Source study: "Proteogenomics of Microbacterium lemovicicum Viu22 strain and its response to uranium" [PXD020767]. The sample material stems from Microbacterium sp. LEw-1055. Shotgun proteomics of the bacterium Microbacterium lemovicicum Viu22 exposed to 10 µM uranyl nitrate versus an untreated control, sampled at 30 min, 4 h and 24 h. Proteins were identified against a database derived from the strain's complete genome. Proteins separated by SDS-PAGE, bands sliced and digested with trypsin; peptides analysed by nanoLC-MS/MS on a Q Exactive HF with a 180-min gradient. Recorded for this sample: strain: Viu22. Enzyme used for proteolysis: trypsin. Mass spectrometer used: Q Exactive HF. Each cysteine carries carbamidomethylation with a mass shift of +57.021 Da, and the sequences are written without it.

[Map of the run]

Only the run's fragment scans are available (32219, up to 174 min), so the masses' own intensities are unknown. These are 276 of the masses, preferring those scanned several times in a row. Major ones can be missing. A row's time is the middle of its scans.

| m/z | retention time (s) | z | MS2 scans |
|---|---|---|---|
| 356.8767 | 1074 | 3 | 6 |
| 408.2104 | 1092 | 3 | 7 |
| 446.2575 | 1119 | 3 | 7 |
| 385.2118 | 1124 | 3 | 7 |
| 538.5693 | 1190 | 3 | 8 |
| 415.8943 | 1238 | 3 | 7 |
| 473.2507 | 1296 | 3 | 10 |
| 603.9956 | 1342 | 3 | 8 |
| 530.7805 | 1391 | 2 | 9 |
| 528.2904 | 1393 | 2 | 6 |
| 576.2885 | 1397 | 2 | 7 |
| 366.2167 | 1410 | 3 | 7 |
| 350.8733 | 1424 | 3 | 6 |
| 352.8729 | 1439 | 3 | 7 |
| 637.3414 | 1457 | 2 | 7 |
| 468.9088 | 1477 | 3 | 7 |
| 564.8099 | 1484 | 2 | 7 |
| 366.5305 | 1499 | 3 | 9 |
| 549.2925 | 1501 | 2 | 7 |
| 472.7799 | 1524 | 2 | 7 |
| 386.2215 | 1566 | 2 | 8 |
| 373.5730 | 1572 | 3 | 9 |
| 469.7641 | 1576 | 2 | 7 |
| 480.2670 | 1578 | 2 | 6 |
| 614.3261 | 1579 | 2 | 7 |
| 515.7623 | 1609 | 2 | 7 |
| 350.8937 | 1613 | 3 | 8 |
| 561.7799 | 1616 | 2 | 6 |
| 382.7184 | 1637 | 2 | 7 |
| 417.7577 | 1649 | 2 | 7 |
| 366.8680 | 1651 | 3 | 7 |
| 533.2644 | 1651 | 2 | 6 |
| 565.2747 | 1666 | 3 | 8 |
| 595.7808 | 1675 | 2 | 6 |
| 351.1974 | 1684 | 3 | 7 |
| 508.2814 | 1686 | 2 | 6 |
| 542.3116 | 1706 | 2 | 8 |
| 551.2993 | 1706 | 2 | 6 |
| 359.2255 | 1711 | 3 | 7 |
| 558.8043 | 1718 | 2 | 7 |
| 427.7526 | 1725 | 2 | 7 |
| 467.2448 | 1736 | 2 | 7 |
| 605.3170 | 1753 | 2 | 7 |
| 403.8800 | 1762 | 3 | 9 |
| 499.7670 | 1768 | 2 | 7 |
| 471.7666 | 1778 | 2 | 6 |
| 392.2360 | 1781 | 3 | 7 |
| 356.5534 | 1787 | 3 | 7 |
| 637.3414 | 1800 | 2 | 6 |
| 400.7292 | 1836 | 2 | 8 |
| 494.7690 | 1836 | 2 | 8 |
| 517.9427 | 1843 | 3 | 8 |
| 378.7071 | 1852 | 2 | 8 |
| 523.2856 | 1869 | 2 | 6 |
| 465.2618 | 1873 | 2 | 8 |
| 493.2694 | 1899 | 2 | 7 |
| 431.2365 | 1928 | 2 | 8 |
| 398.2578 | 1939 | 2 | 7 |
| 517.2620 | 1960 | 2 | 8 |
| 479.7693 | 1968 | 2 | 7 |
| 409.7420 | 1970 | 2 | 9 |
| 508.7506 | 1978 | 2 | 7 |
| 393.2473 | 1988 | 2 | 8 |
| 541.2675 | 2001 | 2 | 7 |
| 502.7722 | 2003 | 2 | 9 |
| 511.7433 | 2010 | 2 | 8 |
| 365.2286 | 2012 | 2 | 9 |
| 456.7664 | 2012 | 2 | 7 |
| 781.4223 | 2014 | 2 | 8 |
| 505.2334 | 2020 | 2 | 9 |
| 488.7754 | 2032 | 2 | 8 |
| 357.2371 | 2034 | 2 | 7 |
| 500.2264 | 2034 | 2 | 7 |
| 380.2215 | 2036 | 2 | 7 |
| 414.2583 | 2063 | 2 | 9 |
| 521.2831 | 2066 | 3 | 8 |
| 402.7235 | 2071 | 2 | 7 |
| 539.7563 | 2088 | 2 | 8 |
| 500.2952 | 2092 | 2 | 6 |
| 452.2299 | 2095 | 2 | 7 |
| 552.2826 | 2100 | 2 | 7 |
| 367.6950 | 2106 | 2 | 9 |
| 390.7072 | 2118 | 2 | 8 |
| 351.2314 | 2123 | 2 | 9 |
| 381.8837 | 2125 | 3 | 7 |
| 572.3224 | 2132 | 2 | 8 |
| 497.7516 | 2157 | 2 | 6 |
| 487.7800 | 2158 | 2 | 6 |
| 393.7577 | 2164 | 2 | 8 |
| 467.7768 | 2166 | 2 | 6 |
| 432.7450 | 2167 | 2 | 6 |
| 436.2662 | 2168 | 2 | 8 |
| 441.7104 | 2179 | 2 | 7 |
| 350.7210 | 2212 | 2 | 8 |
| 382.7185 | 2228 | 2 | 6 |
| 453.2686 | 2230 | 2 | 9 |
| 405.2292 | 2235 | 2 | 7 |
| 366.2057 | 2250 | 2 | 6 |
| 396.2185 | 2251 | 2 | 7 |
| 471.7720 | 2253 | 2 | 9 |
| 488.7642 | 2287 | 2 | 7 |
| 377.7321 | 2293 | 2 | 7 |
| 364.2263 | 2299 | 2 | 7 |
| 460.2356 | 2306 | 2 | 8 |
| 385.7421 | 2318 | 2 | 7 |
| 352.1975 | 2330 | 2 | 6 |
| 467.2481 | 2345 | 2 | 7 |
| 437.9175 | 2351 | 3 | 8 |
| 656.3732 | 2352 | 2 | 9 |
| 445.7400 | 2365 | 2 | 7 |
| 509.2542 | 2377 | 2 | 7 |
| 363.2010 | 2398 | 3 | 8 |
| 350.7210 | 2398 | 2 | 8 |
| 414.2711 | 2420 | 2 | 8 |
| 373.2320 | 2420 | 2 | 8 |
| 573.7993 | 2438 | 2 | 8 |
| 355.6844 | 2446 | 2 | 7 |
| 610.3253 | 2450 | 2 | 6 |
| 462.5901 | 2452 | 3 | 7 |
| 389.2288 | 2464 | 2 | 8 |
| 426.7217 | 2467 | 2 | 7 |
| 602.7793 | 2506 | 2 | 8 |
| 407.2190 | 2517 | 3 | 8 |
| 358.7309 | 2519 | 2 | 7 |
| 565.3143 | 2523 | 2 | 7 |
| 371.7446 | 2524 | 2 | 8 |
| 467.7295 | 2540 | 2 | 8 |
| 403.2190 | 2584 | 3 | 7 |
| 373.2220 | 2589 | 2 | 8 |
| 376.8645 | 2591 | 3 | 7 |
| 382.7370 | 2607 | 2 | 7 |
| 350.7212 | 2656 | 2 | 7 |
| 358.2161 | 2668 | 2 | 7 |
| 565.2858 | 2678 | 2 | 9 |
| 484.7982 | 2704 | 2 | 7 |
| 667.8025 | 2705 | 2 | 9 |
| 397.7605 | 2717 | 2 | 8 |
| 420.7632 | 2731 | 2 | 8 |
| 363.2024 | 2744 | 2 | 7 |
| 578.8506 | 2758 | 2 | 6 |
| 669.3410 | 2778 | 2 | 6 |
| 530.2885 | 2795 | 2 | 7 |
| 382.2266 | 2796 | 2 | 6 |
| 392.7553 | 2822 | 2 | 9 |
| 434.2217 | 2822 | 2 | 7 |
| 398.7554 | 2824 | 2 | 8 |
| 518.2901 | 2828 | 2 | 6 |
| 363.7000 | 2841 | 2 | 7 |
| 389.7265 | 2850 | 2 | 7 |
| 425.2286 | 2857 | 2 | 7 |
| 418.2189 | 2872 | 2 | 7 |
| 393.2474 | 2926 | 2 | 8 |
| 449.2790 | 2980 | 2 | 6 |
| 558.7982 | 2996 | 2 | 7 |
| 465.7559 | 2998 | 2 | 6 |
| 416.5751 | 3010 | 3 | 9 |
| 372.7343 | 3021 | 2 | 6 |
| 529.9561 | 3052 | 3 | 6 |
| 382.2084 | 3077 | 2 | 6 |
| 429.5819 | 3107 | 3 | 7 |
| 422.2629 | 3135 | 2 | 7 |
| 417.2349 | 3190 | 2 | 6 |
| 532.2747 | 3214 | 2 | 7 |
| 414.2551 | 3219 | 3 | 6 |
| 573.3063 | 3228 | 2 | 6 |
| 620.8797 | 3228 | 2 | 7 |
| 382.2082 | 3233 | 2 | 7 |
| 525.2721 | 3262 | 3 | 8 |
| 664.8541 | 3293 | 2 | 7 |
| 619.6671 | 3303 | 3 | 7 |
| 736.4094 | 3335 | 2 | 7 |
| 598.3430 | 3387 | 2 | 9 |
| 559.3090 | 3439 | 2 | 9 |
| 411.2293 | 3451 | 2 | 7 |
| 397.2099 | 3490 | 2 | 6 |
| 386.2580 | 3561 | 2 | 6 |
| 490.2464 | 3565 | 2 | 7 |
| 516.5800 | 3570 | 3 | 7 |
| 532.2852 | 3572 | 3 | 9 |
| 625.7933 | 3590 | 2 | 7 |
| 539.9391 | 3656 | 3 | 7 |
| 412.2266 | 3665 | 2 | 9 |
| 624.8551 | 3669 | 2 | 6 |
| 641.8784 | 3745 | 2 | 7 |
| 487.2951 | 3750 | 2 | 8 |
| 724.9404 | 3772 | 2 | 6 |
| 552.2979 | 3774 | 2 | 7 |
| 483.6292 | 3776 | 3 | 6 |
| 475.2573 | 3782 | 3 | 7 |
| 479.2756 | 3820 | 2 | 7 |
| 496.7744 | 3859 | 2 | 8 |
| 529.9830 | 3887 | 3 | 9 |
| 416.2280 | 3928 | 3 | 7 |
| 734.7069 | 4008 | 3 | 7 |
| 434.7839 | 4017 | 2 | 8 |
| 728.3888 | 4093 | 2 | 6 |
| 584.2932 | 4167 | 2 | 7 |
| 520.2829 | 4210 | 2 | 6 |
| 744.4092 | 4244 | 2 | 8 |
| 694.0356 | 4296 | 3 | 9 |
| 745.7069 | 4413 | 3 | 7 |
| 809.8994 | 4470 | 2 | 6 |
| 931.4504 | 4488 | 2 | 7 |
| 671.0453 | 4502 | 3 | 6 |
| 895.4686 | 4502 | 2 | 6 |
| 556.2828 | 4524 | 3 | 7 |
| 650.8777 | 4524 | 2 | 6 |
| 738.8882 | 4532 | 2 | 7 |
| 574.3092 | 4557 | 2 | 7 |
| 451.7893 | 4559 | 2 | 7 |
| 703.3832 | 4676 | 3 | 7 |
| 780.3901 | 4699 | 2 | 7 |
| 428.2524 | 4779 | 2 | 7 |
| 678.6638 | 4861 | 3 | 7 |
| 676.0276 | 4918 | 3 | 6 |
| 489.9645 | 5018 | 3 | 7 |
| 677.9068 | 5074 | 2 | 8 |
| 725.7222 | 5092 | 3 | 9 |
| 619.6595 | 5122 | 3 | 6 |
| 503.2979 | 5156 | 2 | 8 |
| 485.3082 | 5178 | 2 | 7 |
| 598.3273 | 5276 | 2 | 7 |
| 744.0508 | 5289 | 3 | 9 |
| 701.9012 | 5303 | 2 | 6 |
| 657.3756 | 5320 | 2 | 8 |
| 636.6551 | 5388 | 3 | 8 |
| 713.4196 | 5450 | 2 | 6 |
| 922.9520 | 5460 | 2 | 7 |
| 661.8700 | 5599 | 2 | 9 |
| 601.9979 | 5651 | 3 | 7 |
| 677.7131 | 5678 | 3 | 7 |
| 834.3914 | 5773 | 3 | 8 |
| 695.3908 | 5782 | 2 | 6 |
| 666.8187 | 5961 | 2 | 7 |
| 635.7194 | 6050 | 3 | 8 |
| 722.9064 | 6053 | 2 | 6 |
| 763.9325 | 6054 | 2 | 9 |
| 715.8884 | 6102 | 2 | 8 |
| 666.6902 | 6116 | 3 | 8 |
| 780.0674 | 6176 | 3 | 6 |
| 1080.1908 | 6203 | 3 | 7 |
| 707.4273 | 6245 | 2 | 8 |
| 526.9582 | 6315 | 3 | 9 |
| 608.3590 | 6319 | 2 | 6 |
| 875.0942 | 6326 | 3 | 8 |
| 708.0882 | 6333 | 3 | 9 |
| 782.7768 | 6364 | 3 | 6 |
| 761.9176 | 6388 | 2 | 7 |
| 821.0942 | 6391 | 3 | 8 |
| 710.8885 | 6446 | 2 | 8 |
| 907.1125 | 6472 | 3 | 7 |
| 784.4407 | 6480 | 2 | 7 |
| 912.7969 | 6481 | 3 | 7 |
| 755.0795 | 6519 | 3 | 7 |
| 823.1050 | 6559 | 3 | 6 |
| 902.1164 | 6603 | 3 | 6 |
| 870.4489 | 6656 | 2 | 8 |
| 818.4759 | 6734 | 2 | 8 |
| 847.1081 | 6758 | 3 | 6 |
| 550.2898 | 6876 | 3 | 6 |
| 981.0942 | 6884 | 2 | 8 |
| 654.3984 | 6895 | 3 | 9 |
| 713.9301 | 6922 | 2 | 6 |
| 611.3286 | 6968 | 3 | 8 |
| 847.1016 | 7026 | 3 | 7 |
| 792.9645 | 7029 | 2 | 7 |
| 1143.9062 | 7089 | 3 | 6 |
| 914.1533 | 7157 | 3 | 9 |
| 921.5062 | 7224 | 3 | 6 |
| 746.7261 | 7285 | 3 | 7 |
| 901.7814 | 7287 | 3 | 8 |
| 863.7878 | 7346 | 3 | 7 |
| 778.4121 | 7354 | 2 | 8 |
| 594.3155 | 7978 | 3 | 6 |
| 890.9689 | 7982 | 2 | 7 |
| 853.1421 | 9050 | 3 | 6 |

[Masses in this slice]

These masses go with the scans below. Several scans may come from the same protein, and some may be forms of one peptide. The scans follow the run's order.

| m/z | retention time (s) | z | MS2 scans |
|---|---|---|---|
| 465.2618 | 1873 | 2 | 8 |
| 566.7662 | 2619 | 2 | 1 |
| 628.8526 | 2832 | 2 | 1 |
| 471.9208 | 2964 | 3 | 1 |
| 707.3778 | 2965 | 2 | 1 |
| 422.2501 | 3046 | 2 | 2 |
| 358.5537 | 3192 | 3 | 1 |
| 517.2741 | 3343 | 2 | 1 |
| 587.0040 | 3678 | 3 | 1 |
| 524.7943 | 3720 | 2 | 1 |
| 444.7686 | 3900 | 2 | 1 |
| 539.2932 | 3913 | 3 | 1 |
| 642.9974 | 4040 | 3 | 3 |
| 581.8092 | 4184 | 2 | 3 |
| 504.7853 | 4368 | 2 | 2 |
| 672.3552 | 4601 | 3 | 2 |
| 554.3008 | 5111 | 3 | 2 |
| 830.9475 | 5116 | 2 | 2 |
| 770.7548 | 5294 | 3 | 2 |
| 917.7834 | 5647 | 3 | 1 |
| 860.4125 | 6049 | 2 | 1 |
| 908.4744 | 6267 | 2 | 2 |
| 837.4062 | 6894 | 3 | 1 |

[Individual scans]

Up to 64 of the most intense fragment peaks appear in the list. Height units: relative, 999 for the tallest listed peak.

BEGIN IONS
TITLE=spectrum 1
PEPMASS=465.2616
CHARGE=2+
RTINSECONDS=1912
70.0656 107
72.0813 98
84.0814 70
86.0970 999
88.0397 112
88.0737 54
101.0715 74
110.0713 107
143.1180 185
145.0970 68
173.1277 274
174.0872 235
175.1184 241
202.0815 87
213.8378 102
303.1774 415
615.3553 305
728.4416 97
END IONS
Proposed peptide: NSLGAAQLR [probable, 90%]
Peak labels: y_1 +R = 175.1184, y_6 = 615.3553, y_7 +L = 728.4416, b_2 +NS = 202.0815, a_2 = 174.0872, imm(L/I) = 86.0970, imm(Q) = 101.0715

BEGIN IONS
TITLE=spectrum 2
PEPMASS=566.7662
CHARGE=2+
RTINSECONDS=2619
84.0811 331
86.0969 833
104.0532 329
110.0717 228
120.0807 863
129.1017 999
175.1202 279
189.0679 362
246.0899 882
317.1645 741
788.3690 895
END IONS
Proposed peptide: MGGVPVDNMGR [probable, 90%]
Peak labels: y_1 +R = 175.1202, y_7 = 788.3690, b_2 +MG = 189.0679, b_3 +G = 246.0899, imm(M) = 104.0532

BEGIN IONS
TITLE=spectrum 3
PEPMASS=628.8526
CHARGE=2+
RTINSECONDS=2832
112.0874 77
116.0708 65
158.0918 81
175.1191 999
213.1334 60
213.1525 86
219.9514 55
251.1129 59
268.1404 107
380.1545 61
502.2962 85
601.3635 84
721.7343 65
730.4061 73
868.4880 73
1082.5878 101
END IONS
Proposed peptide: QRELEVLVDR [confident, 99%]
Peak labels: y_1 +R = 175.1191, y_4 +LVD = 502.2962, y_5 +V = 601.3635, y_6 +E = 730.4061, b_7 = 868.4880, b_9 +VD = 1082.5878, y_1-NH3 = 158.0918, b_2-NH3 = 268.1404, imm(R-NH3) = 112.0874

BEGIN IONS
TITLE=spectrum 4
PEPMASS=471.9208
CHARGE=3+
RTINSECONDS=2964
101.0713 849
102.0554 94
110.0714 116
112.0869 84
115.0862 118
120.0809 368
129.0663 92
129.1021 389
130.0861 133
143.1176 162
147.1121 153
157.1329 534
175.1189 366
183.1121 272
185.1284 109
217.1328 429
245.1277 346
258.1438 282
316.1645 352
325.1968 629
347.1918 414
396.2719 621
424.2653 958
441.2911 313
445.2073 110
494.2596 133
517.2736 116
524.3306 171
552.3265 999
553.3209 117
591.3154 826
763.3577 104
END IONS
Proposed peptide: RPAVQVGDPFAEK [confident, 99%]
Protein: Phosphoribosylformylglycinamidine synthase subunit PurL (purL, A0A4Y3QLA8, Microbacterium testaceum)
Peak labels: y_1 +K = 147.1121, y_3 +AE = 347.1918, y_4 +F = 494.2596, y_5 +P = 591.3154, y_7 +GD = 763.3577, b_3 +RPA = 325.1968, b_4 +V = 424.2653, b_5 +Q = 552.3265, y_1-H2O = 129.1021, y_1-NH3 = 130.0861, y_2-H2O = 258.1438, a_4 = 396.2719, a_5 = 524.3306, internal-PF-CO = 217.1328, internal-PF = 245.1277, internal-PFA = 316.1645, internal-PFAE = 445.2073, imm(Q) = 101.0713, imm(E) = 102.0554, imm(R-NH3) = 112.0869, imm(F) = 120.0809

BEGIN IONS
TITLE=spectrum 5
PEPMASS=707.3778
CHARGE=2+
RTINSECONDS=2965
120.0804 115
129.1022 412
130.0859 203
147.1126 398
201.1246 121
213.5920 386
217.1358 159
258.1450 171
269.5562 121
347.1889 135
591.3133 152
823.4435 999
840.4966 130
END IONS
The same neutral mass as scan 4, at another charge and at about the same time. Shared peaks include scan 4's y_1, y_3 and y_5.
Proposed peptide: RPAVQVGDPFAEK [probable, 90%]
Protein: Phosphoribosylformylglycinamidine synthase subunit PurL (purL, A0A4Y3QLA8, Microbacterium testaceum)
Peak labels: y_1 +K = 147.1126, y_3 +AE = 347.1889, y_5 +PF = 591.3133, b_8 = 823.4435, y_1-H2O = 129.1022, y_1-NH3 = 130.0859, y_2-H2O = 258.1450, imm(F) = 120.0804

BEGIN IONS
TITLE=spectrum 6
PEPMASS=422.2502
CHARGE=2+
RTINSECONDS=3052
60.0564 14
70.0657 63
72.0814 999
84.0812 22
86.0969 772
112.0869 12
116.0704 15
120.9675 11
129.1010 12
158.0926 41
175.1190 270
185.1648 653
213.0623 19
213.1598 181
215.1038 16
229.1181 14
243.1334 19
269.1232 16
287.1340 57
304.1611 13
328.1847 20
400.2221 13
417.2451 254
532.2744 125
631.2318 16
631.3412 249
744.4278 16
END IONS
Proposed peptide: VLVDLER [confident, 99%]
Protein: Glycogen phosphorylase, muscle form (PYGM, P00489, Oryctolagus cuniculus), a common contaminant
Peak labels: y_1 +R = 175.1190, y_2 +E = 304.1611, y_3 +L = 417.2451, y_4 +D = 532.2744, y_5 +V = 631.3412, y_6 +L = 744.4278, b_2 +VL = 213.1598, y_1-NH3 = 158.0926, y_2-NH3 = 287.1340, y_3-NH3 = 400.2221, a_2 = 185.1648, internal-VD = 215.1038, internal-DL = 229.1181, internal-LE = 243.1334, internal-LVD = 328.1847, imm(V) = 72.0814, imm(L/I) = 86.0969, imm(R-NH3) = 112.0869

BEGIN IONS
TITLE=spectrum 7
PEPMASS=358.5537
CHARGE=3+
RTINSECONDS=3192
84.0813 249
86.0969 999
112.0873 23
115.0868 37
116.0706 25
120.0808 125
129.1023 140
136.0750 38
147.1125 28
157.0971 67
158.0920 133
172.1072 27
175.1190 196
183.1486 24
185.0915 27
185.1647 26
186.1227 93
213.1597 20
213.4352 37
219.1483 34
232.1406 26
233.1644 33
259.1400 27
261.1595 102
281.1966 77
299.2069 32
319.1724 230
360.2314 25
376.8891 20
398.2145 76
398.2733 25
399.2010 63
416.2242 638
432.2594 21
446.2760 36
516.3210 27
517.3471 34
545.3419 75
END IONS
Proposed peptide: GKLFVLPSGR [confident, 99%]
Protein: non-specific protein-tyrosine kinase (NS220_03830, A0A147F0T8, Microbacterium testaceum)
Peak labels: y_1 +R = 175.1190, y_2 +G = 232.1406, y_3 +S = 319.1724, y_4 +P = 416.2242, b_2 +GK = 186.1227, b_3 +L = 299.2069, b_4 +F = 446.2760, b_5 +V = 545.3419, y_1-NH3 = 158.0920, y_4-H2O = 398.2145, y_4-NH3 = 399.2010, b_3-H2O = 281.1966, a_5 = 517.3471, internal-PS-CO = 157.0971, internal-PS = 185.0915, internal-VL-CO = 185.1647, internal-VL = 213.1597, internal-LF-CO = 233.1644, internal-LF = 261.1595, imm(K-NH3) = 84.0813, imm(L/I) = 86.0969, imm(R-NH3) = 112.0873, imm(F) = 120.0808

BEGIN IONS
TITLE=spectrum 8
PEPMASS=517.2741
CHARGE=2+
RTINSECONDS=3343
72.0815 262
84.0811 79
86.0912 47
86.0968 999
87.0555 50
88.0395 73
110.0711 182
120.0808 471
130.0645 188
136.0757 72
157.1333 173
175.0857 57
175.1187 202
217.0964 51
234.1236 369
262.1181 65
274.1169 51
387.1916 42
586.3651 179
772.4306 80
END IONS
Proposed peptide: NFADVVVNR [probable, 90%]
Protein: non-specific protein-tyrosine kinase (NS220_03830, A0A147F0T8, Microbacterium testaceum)
Peak labels: y_1 +R = 175.1187, y_5 = 586.3651, y_7 +AD = 772.4306, b_2 +NF = 262.1181, a_1 = 87.0555, a_2 = 234.1236, imm(V) = 72.0815, imm(D) = 88.0395, imm(F) = 120.0808

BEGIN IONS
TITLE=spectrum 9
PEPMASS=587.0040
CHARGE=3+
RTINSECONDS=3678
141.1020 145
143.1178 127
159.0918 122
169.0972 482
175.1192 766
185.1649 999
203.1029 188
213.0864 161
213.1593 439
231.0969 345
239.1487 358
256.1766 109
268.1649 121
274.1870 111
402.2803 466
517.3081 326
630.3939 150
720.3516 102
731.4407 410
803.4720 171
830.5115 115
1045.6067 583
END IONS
Proposed peptide: VLTETGLGGTVTIDKVR [confident, 99%]
Peak labels: y_1 +R = 175.1192, y_2 +V = 274.1870, y_3 +K = 402.2803, y_4 +D = 517.3081, y_5 +I = 630.3939, y_6 +T = 731.4407, y_7 +V = 830.5115, y_10 +GGT = 1045.6067, b_2 +VL = 213.1593, y_2-H2O = 256.1766, a_2 = 185.1649, internal-TE-CO = 203.1029, internal-TE-H2O = 213.0864, internal-TE = 231.0969

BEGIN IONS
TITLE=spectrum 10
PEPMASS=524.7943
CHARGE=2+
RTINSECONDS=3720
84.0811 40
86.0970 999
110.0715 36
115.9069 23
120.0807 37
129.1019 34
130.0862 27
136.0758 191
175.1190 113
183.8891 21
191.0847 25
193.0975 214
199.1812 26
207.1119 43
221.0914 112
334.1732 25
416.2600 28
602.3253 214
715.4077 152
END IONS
Proposed peptide: GYIIGELQR [confident, 99%]
Protein: Trehalose synthase (MTE01_29920, A0A4Y3QQP8, Microbacterium testaceum)
Peak labels: y_1 +R = 175.1190, y_3 +LQ = 416.2600, y_5 +GE = 602.3253, y_6 +I = 715.4077, b_2 +GY = 221.0914, b_3 +I = 334.1732, a_2 = 193.0975, imm(L/I) = 86.0970, imm(Y) = 136.0758

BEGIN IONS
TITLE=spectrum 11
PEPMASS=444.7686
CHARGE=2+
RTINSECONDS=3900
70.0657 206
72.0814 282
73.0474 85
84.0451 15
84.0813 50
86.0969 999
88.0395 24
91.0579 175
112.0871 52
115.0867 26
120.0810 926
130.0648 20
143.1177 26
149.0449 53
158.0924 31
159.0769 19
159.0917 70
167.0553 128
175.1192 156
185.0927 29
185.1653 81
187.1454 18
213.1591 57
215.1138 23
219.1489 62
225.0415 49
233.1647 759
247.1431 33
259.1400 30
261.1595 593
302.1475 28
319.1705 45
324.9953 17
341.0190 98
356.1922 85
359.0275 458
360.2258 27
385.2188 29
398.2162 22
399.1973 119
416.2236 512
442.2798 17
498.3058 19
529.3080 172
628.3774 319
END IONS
Compared with scan 7, the neutral mass is about 185.12 Da lighter. Recurring here: that scan's y_1, y_3 and y_4. Shifted by that mass: scan 7's b_4 to 261.1595 (b_2 here), b_5 to 360.2258 (b_3 here).
Proposed peptide: LFVLPSGR [confident, 99%]
Protein: non-specific protein-tyrosine kinase (NS220_03830, A0A147F0T8, Microbacterium testaceum)
Peak labels: y_1 +R = 175.1192, y_3 +SG = 319.1705, y_4 +P = 416.2236, y_5 +L = 529.3080, y_6 +V = 628.3774, b_2 +LF = 261.1595, b_3 +V = 360.2258, y_1-NH3 = 158.0924, y_2-NH3 = 215.1138, y_3-NH3 = 302.1475, y_4-H2O = 398.2162, y_4-NH3 = 399.1973, a_2 = 233.1647, internal-PS = 185.0927, internal-VL-CO = 185.1653, internal-VL = 213.1591, internal-FV-CO = 219.1489, internal-FV = 247.1431, imm(P) = 70.0657, imm(V) = 72.0814, imm(L/I) = 86.0969, imm(R-NH3) = 112.0871, imm(F) = 120.0810

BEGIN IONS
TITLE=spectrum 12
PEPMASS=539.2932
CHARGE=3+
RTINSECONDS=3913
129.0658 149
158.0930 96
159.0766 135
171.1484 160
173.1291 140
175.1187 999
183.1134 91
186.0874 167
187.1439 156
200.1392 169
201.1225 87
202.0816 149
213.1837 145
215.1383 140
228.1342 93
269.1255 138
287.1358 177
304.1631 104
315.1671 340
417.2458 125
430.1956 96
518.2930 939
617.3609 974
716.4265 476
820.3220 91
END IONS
Proposed peptide: ISNIDATGQVVTLER [confident, 99%]
Peak labels: y_1 +R = 175.1187, y_2 +E = 304.1631, y_3 +L = 417.2458, y_4 +T = 518.2930, y_5 +V = 617.3609, y_6 +V = 716.4265, b_2 +IS = 201.1225, b_3 +N = 315.1671, y_1-NH3 = 158.0930, y_2-NH3 = 287.1358, b_2-H2O = 183.1134, a_2 = 173.1291, internal-TG = 159.0766, internal-GQ = 186.0874, internal-TL-CO = 187.1439, internal-NI-CO = 200.1392, internal-SN = 202.0816, internal-TL = 215.1383, internal-NI = 228.1342, internal-SNID = 430.1956

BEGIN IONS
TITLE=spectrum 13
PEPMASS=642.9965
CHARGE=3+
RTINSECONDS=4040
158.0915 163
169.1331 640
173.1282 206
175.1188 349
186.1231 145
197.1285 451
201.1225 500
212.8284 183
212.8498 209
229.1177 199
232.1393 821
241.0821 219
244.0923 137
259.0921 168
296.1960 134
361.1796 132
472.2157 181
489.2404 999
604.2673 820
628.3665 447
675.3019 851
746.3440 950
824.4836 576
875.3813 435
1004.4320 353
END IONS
Proposed peptide: GKLSLEPVVEEAADQEGR [confident, 99%]
Peak labels: y_1 +R = 175.1188, y_2 +G = 232.1393, y_3 +E = 361.1796, y_4 +Q = 489.2404, y_5 +D = 604.2673, y_6 +A = 675.3019, y_7 +A = 746.3440, y_8 +E = 875.3813, y_9 +E = 1004.4320, b_2 +GK = 186.1231, b_6 = 628.3665, b_8 +PV = 824.4836, y_1-NH3 = 158.0915, y_4-NH3 = 472.2157, internal-PV-CO = 169.1331, internal-LS-CO = 173.1282, internal-PV = 197.1285, internal-LS = 201.1225, internal-VE = 229.1177, internal-EE-H2O = 241.0821, internal-DQ = 244.0923, internal-EE = 259.0921, internal-PVV = 296.1960

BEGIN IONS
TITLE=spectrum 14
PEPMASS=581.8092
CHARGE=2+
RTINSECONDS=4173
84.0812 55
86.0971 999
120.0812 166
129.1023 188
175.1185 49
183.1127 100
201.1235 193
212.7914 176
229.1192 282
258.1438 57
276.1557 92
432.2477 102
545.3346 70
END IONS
Proposed peptide: LDANGFLGVEK [probable, 90%]
Protein: Trehalose synthase (MTE01_29920, A0A4Y3QQP8, Microbacterium testaceum)
Peak labels: y_2 +EK = 276.1557, y_4 +GV = 432.2477, y_5 +L = 545.3346, b_2 +LD = 229.1192, y_1-H2O = 129.1023, y_2-H2O = 258.1438, a_2 = 201.1235, imm(K-NH3) = 84.0812, imm(L/I) = 86.0971, imm(F) = 120.0812

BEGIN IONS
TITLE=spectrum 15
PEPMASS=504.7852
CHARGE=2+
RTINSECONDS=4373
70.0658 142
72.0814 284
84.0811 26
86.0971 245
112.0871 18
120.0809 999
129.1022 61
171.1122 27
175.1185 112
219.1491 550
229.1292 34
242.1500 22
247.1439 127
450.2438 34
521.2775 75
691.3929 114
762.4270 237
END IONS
Proposed peptide: FVAGLAGFAR [confident, 99%]
Peak labels: y_1 +R = 175.1185, y_4 +GFA = 450.2438, y_5 +A = 521.2775, y_7 +GL = 691.3929, y_8 +A = 762.4270, b_2 +FV = 247.1439, b_2-H2O = 229.1292, a_2 = 219.1491, internal-VA = 171.1122, internal-AGL = 242.1500, imm(V) = 72.0814, imm(L/I) = 86.0971, imm(R-NH3) = 112.0871, imm(F) = 120.0809

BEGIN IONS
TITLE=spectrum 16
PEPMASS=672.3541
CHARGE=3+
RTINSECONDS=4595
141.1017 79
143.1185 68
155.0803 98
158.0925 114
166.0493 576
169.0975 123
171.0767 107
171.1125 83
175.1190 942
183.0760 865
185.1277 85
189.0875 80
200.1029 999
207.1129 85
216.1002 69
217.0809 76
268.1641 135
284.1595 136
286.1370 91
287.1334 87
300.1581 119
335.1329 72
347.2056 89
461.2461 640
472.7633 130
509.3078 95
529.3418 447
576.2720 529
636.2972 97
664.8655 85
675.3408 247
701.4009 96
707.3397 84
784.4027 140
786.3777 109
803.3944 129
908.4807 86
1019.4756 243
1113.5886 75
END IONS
Proposed peptide: AQSTLADVVADSRGDLVAAR [probable, 90%]
Peak labels: y_1 +R = 175.1190, y_5 = 529.3418, y_7 +GD = 701.4009, y_9++ +SR = 472.7633, y_13++ = 664.8655, y_18++ = 908.4807, b_2 +AQ = 200.1029, b_3 +S = 287.1334, y_1-NH3 = 158.0925, b_2-NH3 = 183.0760, internal-VA-CO = 143.1185, internal-ST-H2O = 171.0767, internal-VA = 171.1125, internal-LA = 185.1277, internal-ST = 189.0875, internal-ADV = 286.1370

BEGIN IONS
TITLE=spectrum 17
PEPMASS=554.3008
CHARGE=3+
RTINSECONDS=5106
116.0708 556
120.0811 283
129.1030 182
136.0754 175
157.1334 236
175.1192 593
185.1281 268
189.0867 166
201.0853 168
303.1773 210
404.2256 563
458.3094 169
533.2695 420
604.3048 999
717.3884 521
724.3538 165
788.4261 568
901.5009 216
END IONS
Proposed peptide: STTTANLAIALAETGAR [confident, 99%]
Protein: non-specific protein-tyrosine kinase (NS220_03830, A0A147F0T8, Microbacterium testaceum)
Peak labels: y_1 +R = 175.1192, y_3 +GA = 303.1773, y_4 +T = 404.2256, y_5 +E = 533.2695, y_6 +A = 604.3048, y_7 +L = 717.3884, y_8 +A = 788.4261, b_2 +ST = 189.0867, internal-LA-CO = 157.1334, internal-LA = 185.1281, internal-AE = 201.0853

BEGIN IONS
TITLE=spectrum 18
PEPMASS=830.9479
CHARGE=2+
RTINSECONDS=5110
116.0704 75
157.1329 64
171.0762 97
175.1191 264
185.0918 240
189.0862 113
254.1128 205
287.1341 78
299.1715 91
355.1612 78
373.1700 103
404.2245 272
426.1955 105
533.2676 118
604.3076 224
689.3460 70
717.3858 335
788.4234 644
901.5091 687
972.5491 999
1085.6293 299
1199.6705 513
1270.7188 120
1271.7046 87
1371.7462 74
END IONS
Same neutral mass as scan 17, at another charge and at about the same time. The peaks in common include that scan's b_2, y_1, y_4, y_5, y_6, y_7 and y_8.
Proposed peptide: STTTANLAIALAETGAR [confident, 99%]
Protein: non-specific protein-tyrosine kinase (NS220_03830, A0A147F0T8, Microbacterium testaceum)
Peak labels: y_1 +R = 175.1191, y_4 +TGA = 404.2245, y_5 +E = 533.2676, y_6 +A = 604.3076, y_7 +L = 717.3858, y_8 +A = 788.4234, y_9 +I = 901.5091, y_10 +A = 972.5491, y_11 +L = 1085.6293, y_12 +N = 1199.6705, y_13 +A = 1270.7188, y_14 +T = 1371.7462, b_2 +ST = 189.0862, b_7 = 689.3460, b_2-H2O = 171.0762, b_4-H2O = 373.1700, internal-TAN = 287.1341, internal-ANL = 299.1715

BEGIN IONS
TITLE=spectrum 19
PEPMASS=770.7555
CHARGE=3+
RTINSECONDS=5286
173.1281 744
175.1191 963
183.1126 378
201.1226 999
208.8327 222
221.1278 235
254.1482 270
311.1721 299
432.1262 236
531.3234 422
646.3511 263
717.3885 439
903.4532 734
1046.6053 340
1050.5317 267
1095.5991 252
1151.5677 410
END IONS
Proposed peptide: VTALLTHPNVITFGEADAATLR [probable, 90%]
Peak labels: y_1 +R = 175.1191, y_5 = 531.3234, y_6 +D = 646.3511, y_7 +A = 717.3885, y_9 +GE = 903.4532, y_10 +F = 1050.5317, y_11 +T = 1151.5677, b_2 +VT = 201.1226, b_10 = 1046.6053, b_2-H2O = 183.1126, b_3-H2O = 254.1482, a_2 = 173.1281, internal-PNV = 311.1721

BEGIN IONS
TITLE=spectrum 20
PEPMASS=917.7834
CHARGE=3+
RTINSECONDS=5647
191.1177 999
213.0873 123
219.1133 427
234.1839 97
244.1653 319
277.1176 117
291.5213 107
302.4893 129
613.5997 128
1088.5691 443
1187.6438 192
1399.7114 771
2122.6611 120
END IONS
Proposed peptide: AFESGAGGTAASMTLPDVPEFDRLSPK [possible, 60%]
Peak labels: y_2 +PK = 244.1653, y_9 = 1088.5691, y_10 +V = 1187.6438, y_12 +PD = 1399.7114, b_2 +AF = 219.1133, a_2 = 191.1177, internal-PD = 213.0873, internal-FE = 277.1176

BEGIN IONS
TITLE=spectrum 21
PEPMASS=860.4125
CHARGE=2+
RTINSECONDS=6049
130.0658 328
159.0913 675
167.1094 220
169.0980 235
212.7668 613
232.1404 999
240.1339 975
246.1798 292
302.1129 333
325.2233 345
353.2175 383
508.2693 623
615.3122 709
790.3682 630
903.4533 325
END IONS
Proposed peptide: WDVETSVLGEVTGDGR [probable, 90%]
Protein: Phosphoribosylformylglycinamidine synthase subunit PurL (purL, A0A4Y3QLA8, Microbacterium testaceum)
Peak labels: y_2 +GR = 232.1404, y_8 = 790.3682, y_9 +L = 903.4533, b_2 +WD = 302.1129, imm(W) = 159.0913

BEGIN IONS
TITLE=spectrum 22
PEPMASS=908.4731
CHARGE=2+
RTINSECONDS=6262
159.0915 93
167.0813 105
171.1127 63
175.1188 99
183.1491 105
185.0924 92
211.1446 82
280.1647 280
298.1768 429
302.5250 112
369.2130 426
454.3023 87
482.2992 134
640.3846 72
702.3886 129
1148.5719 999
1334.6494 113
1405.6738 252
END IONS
Proposed peptide: IPSIAWPSFDQTQLGR [probable, 90%]
Peak labels: y_1 +R = 175.1188, y_6 = 702.3886, y_10 = 1148.5719, y_11 +W = 1334.6494, y_12 +A = 1405.6738, b_2 +IP = 211.1446, b_3 +S = 298.1768, b_5 +IA = 482.2992, b_3-H2O = 280.1647, a_2 = 183.1491, a_5 = 454.3023, internal-PS-H2O = 167.0813, internal-LG = 171.1127, internal-PS = 185.0924, internal-PSIA = 369.2130, imm(W) = 159.0915

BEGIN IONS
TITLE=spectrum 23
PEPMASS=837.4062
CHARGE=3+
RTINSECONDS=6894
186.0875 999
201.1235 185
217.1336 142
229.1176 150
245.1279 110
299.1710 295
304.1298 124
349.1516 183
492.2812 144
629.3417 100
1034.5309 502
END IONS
Proposed peptide: ANYFPFTEPSAELDLWHPTFK [possible, 60%]
Peak labels: y_4 = 492.2812, y_5 +H = 629.3417, b_2 +AN = 186.0875, b_3 +Y = 349.1516, internal-LD-CO = 201.1235, internal-FP-CO = 217.1336, internal-LD = 229.1176, internal-FP = 245.1279

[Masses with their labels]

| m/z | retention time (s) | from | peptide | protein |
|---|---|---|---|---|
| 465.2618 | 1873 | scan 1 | NSLGAAQLR | - |
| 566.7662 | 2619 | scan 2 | MGGVPVDNMGR | - |
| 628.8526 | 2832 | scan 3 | QRELEVLVDR | - |
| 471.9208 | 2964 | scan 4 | RPAVQVGDPFAEK | purL |
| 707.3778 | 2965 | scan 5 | RPAVQVGDPFAEK | purL |
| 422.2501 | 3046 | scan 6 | VLVDLER | PYGM of Oryctolagus cuniculus, a contaminant |
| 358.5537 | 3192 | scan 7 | GKLFVLPSGR | non-specific protein-tyrosine kinase (A0A147F0T8) |
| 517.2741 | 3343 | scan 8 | NFADVVVNR | non-specific protein-tyrosine kinase (A0A147F0T8) |
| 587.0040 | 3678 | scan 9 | VLTETGLGGTVTIDKVR | - |
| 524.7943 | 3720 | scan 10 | GYIIGELQR | Trehalose synthase (A0A4Y3QQP8) |
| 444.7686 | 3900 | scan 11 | LFVLPSGR | non-specific protein-tyrosine kinase (A0A147F0T8) |
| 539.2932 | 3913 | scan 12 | ISNIDATGQVVTLER | - |
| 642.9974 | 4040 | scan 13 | GKLSLEPVVEEAADQEGR | - |
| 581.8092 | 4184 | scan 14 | LDANGFLGVEK | Trehalose synthase (A0A4Y3QQP8) |
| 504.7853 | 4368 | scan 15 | FVAGLAGFAR | - |
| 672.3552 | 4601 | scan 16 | AQSTLADVVADSRGDLVAAR | - |
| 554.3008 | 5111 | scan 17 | STTTANLAIALAETGAR | non-specific protein-tyrosine kinase (A0A147F0T8) |
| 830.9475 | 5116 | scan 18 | STTTANLAIALAETGAR | non-specific protein-tyrosine kinase (A0A147F0T8) |
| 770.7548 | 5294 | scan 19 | VTALLTHPNVITFGEADAATLR | - |
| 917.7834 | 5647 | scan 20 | AFESGAGGTAASMTLPDVPEFDRLSPK (uncertain) | - |
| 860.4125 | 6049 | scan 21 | WDVETSVLGEVTGDGR | purL |
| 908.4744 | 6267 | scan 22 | IPSIAWPSFDQTQLGR | - |
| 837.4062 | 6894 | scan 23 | ANYFPFTEPSAELDLWHPTFK (uncertain) | - |

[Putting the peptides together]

- Scans 4, 5 and 21: 2 peptides of Phosphoribosylformylglycinamidine synthase subunit PurL (purL, A0A4Y3QLA8, Microbacterium testaceum). These scans cover residues 259-271 and 359-374 of its 780 residues.
- Scans 7, 8, 11, 17 and 18: 4 peptides of non-specific protein-tyrosine kinase (NS220_03830, A0A147F0T8, Microbacterium testaceum). These scans cover residues 136-144, 278-294 and 339-348 of its 475 residues.
- Scans 10 and 14: 2 peptides of Trehalose synthase (MTE01_29920, A0A4Y3QQP8, Microbacterium testaceum). These scans cover residues 283-291 and 364-374 of its 766 residues.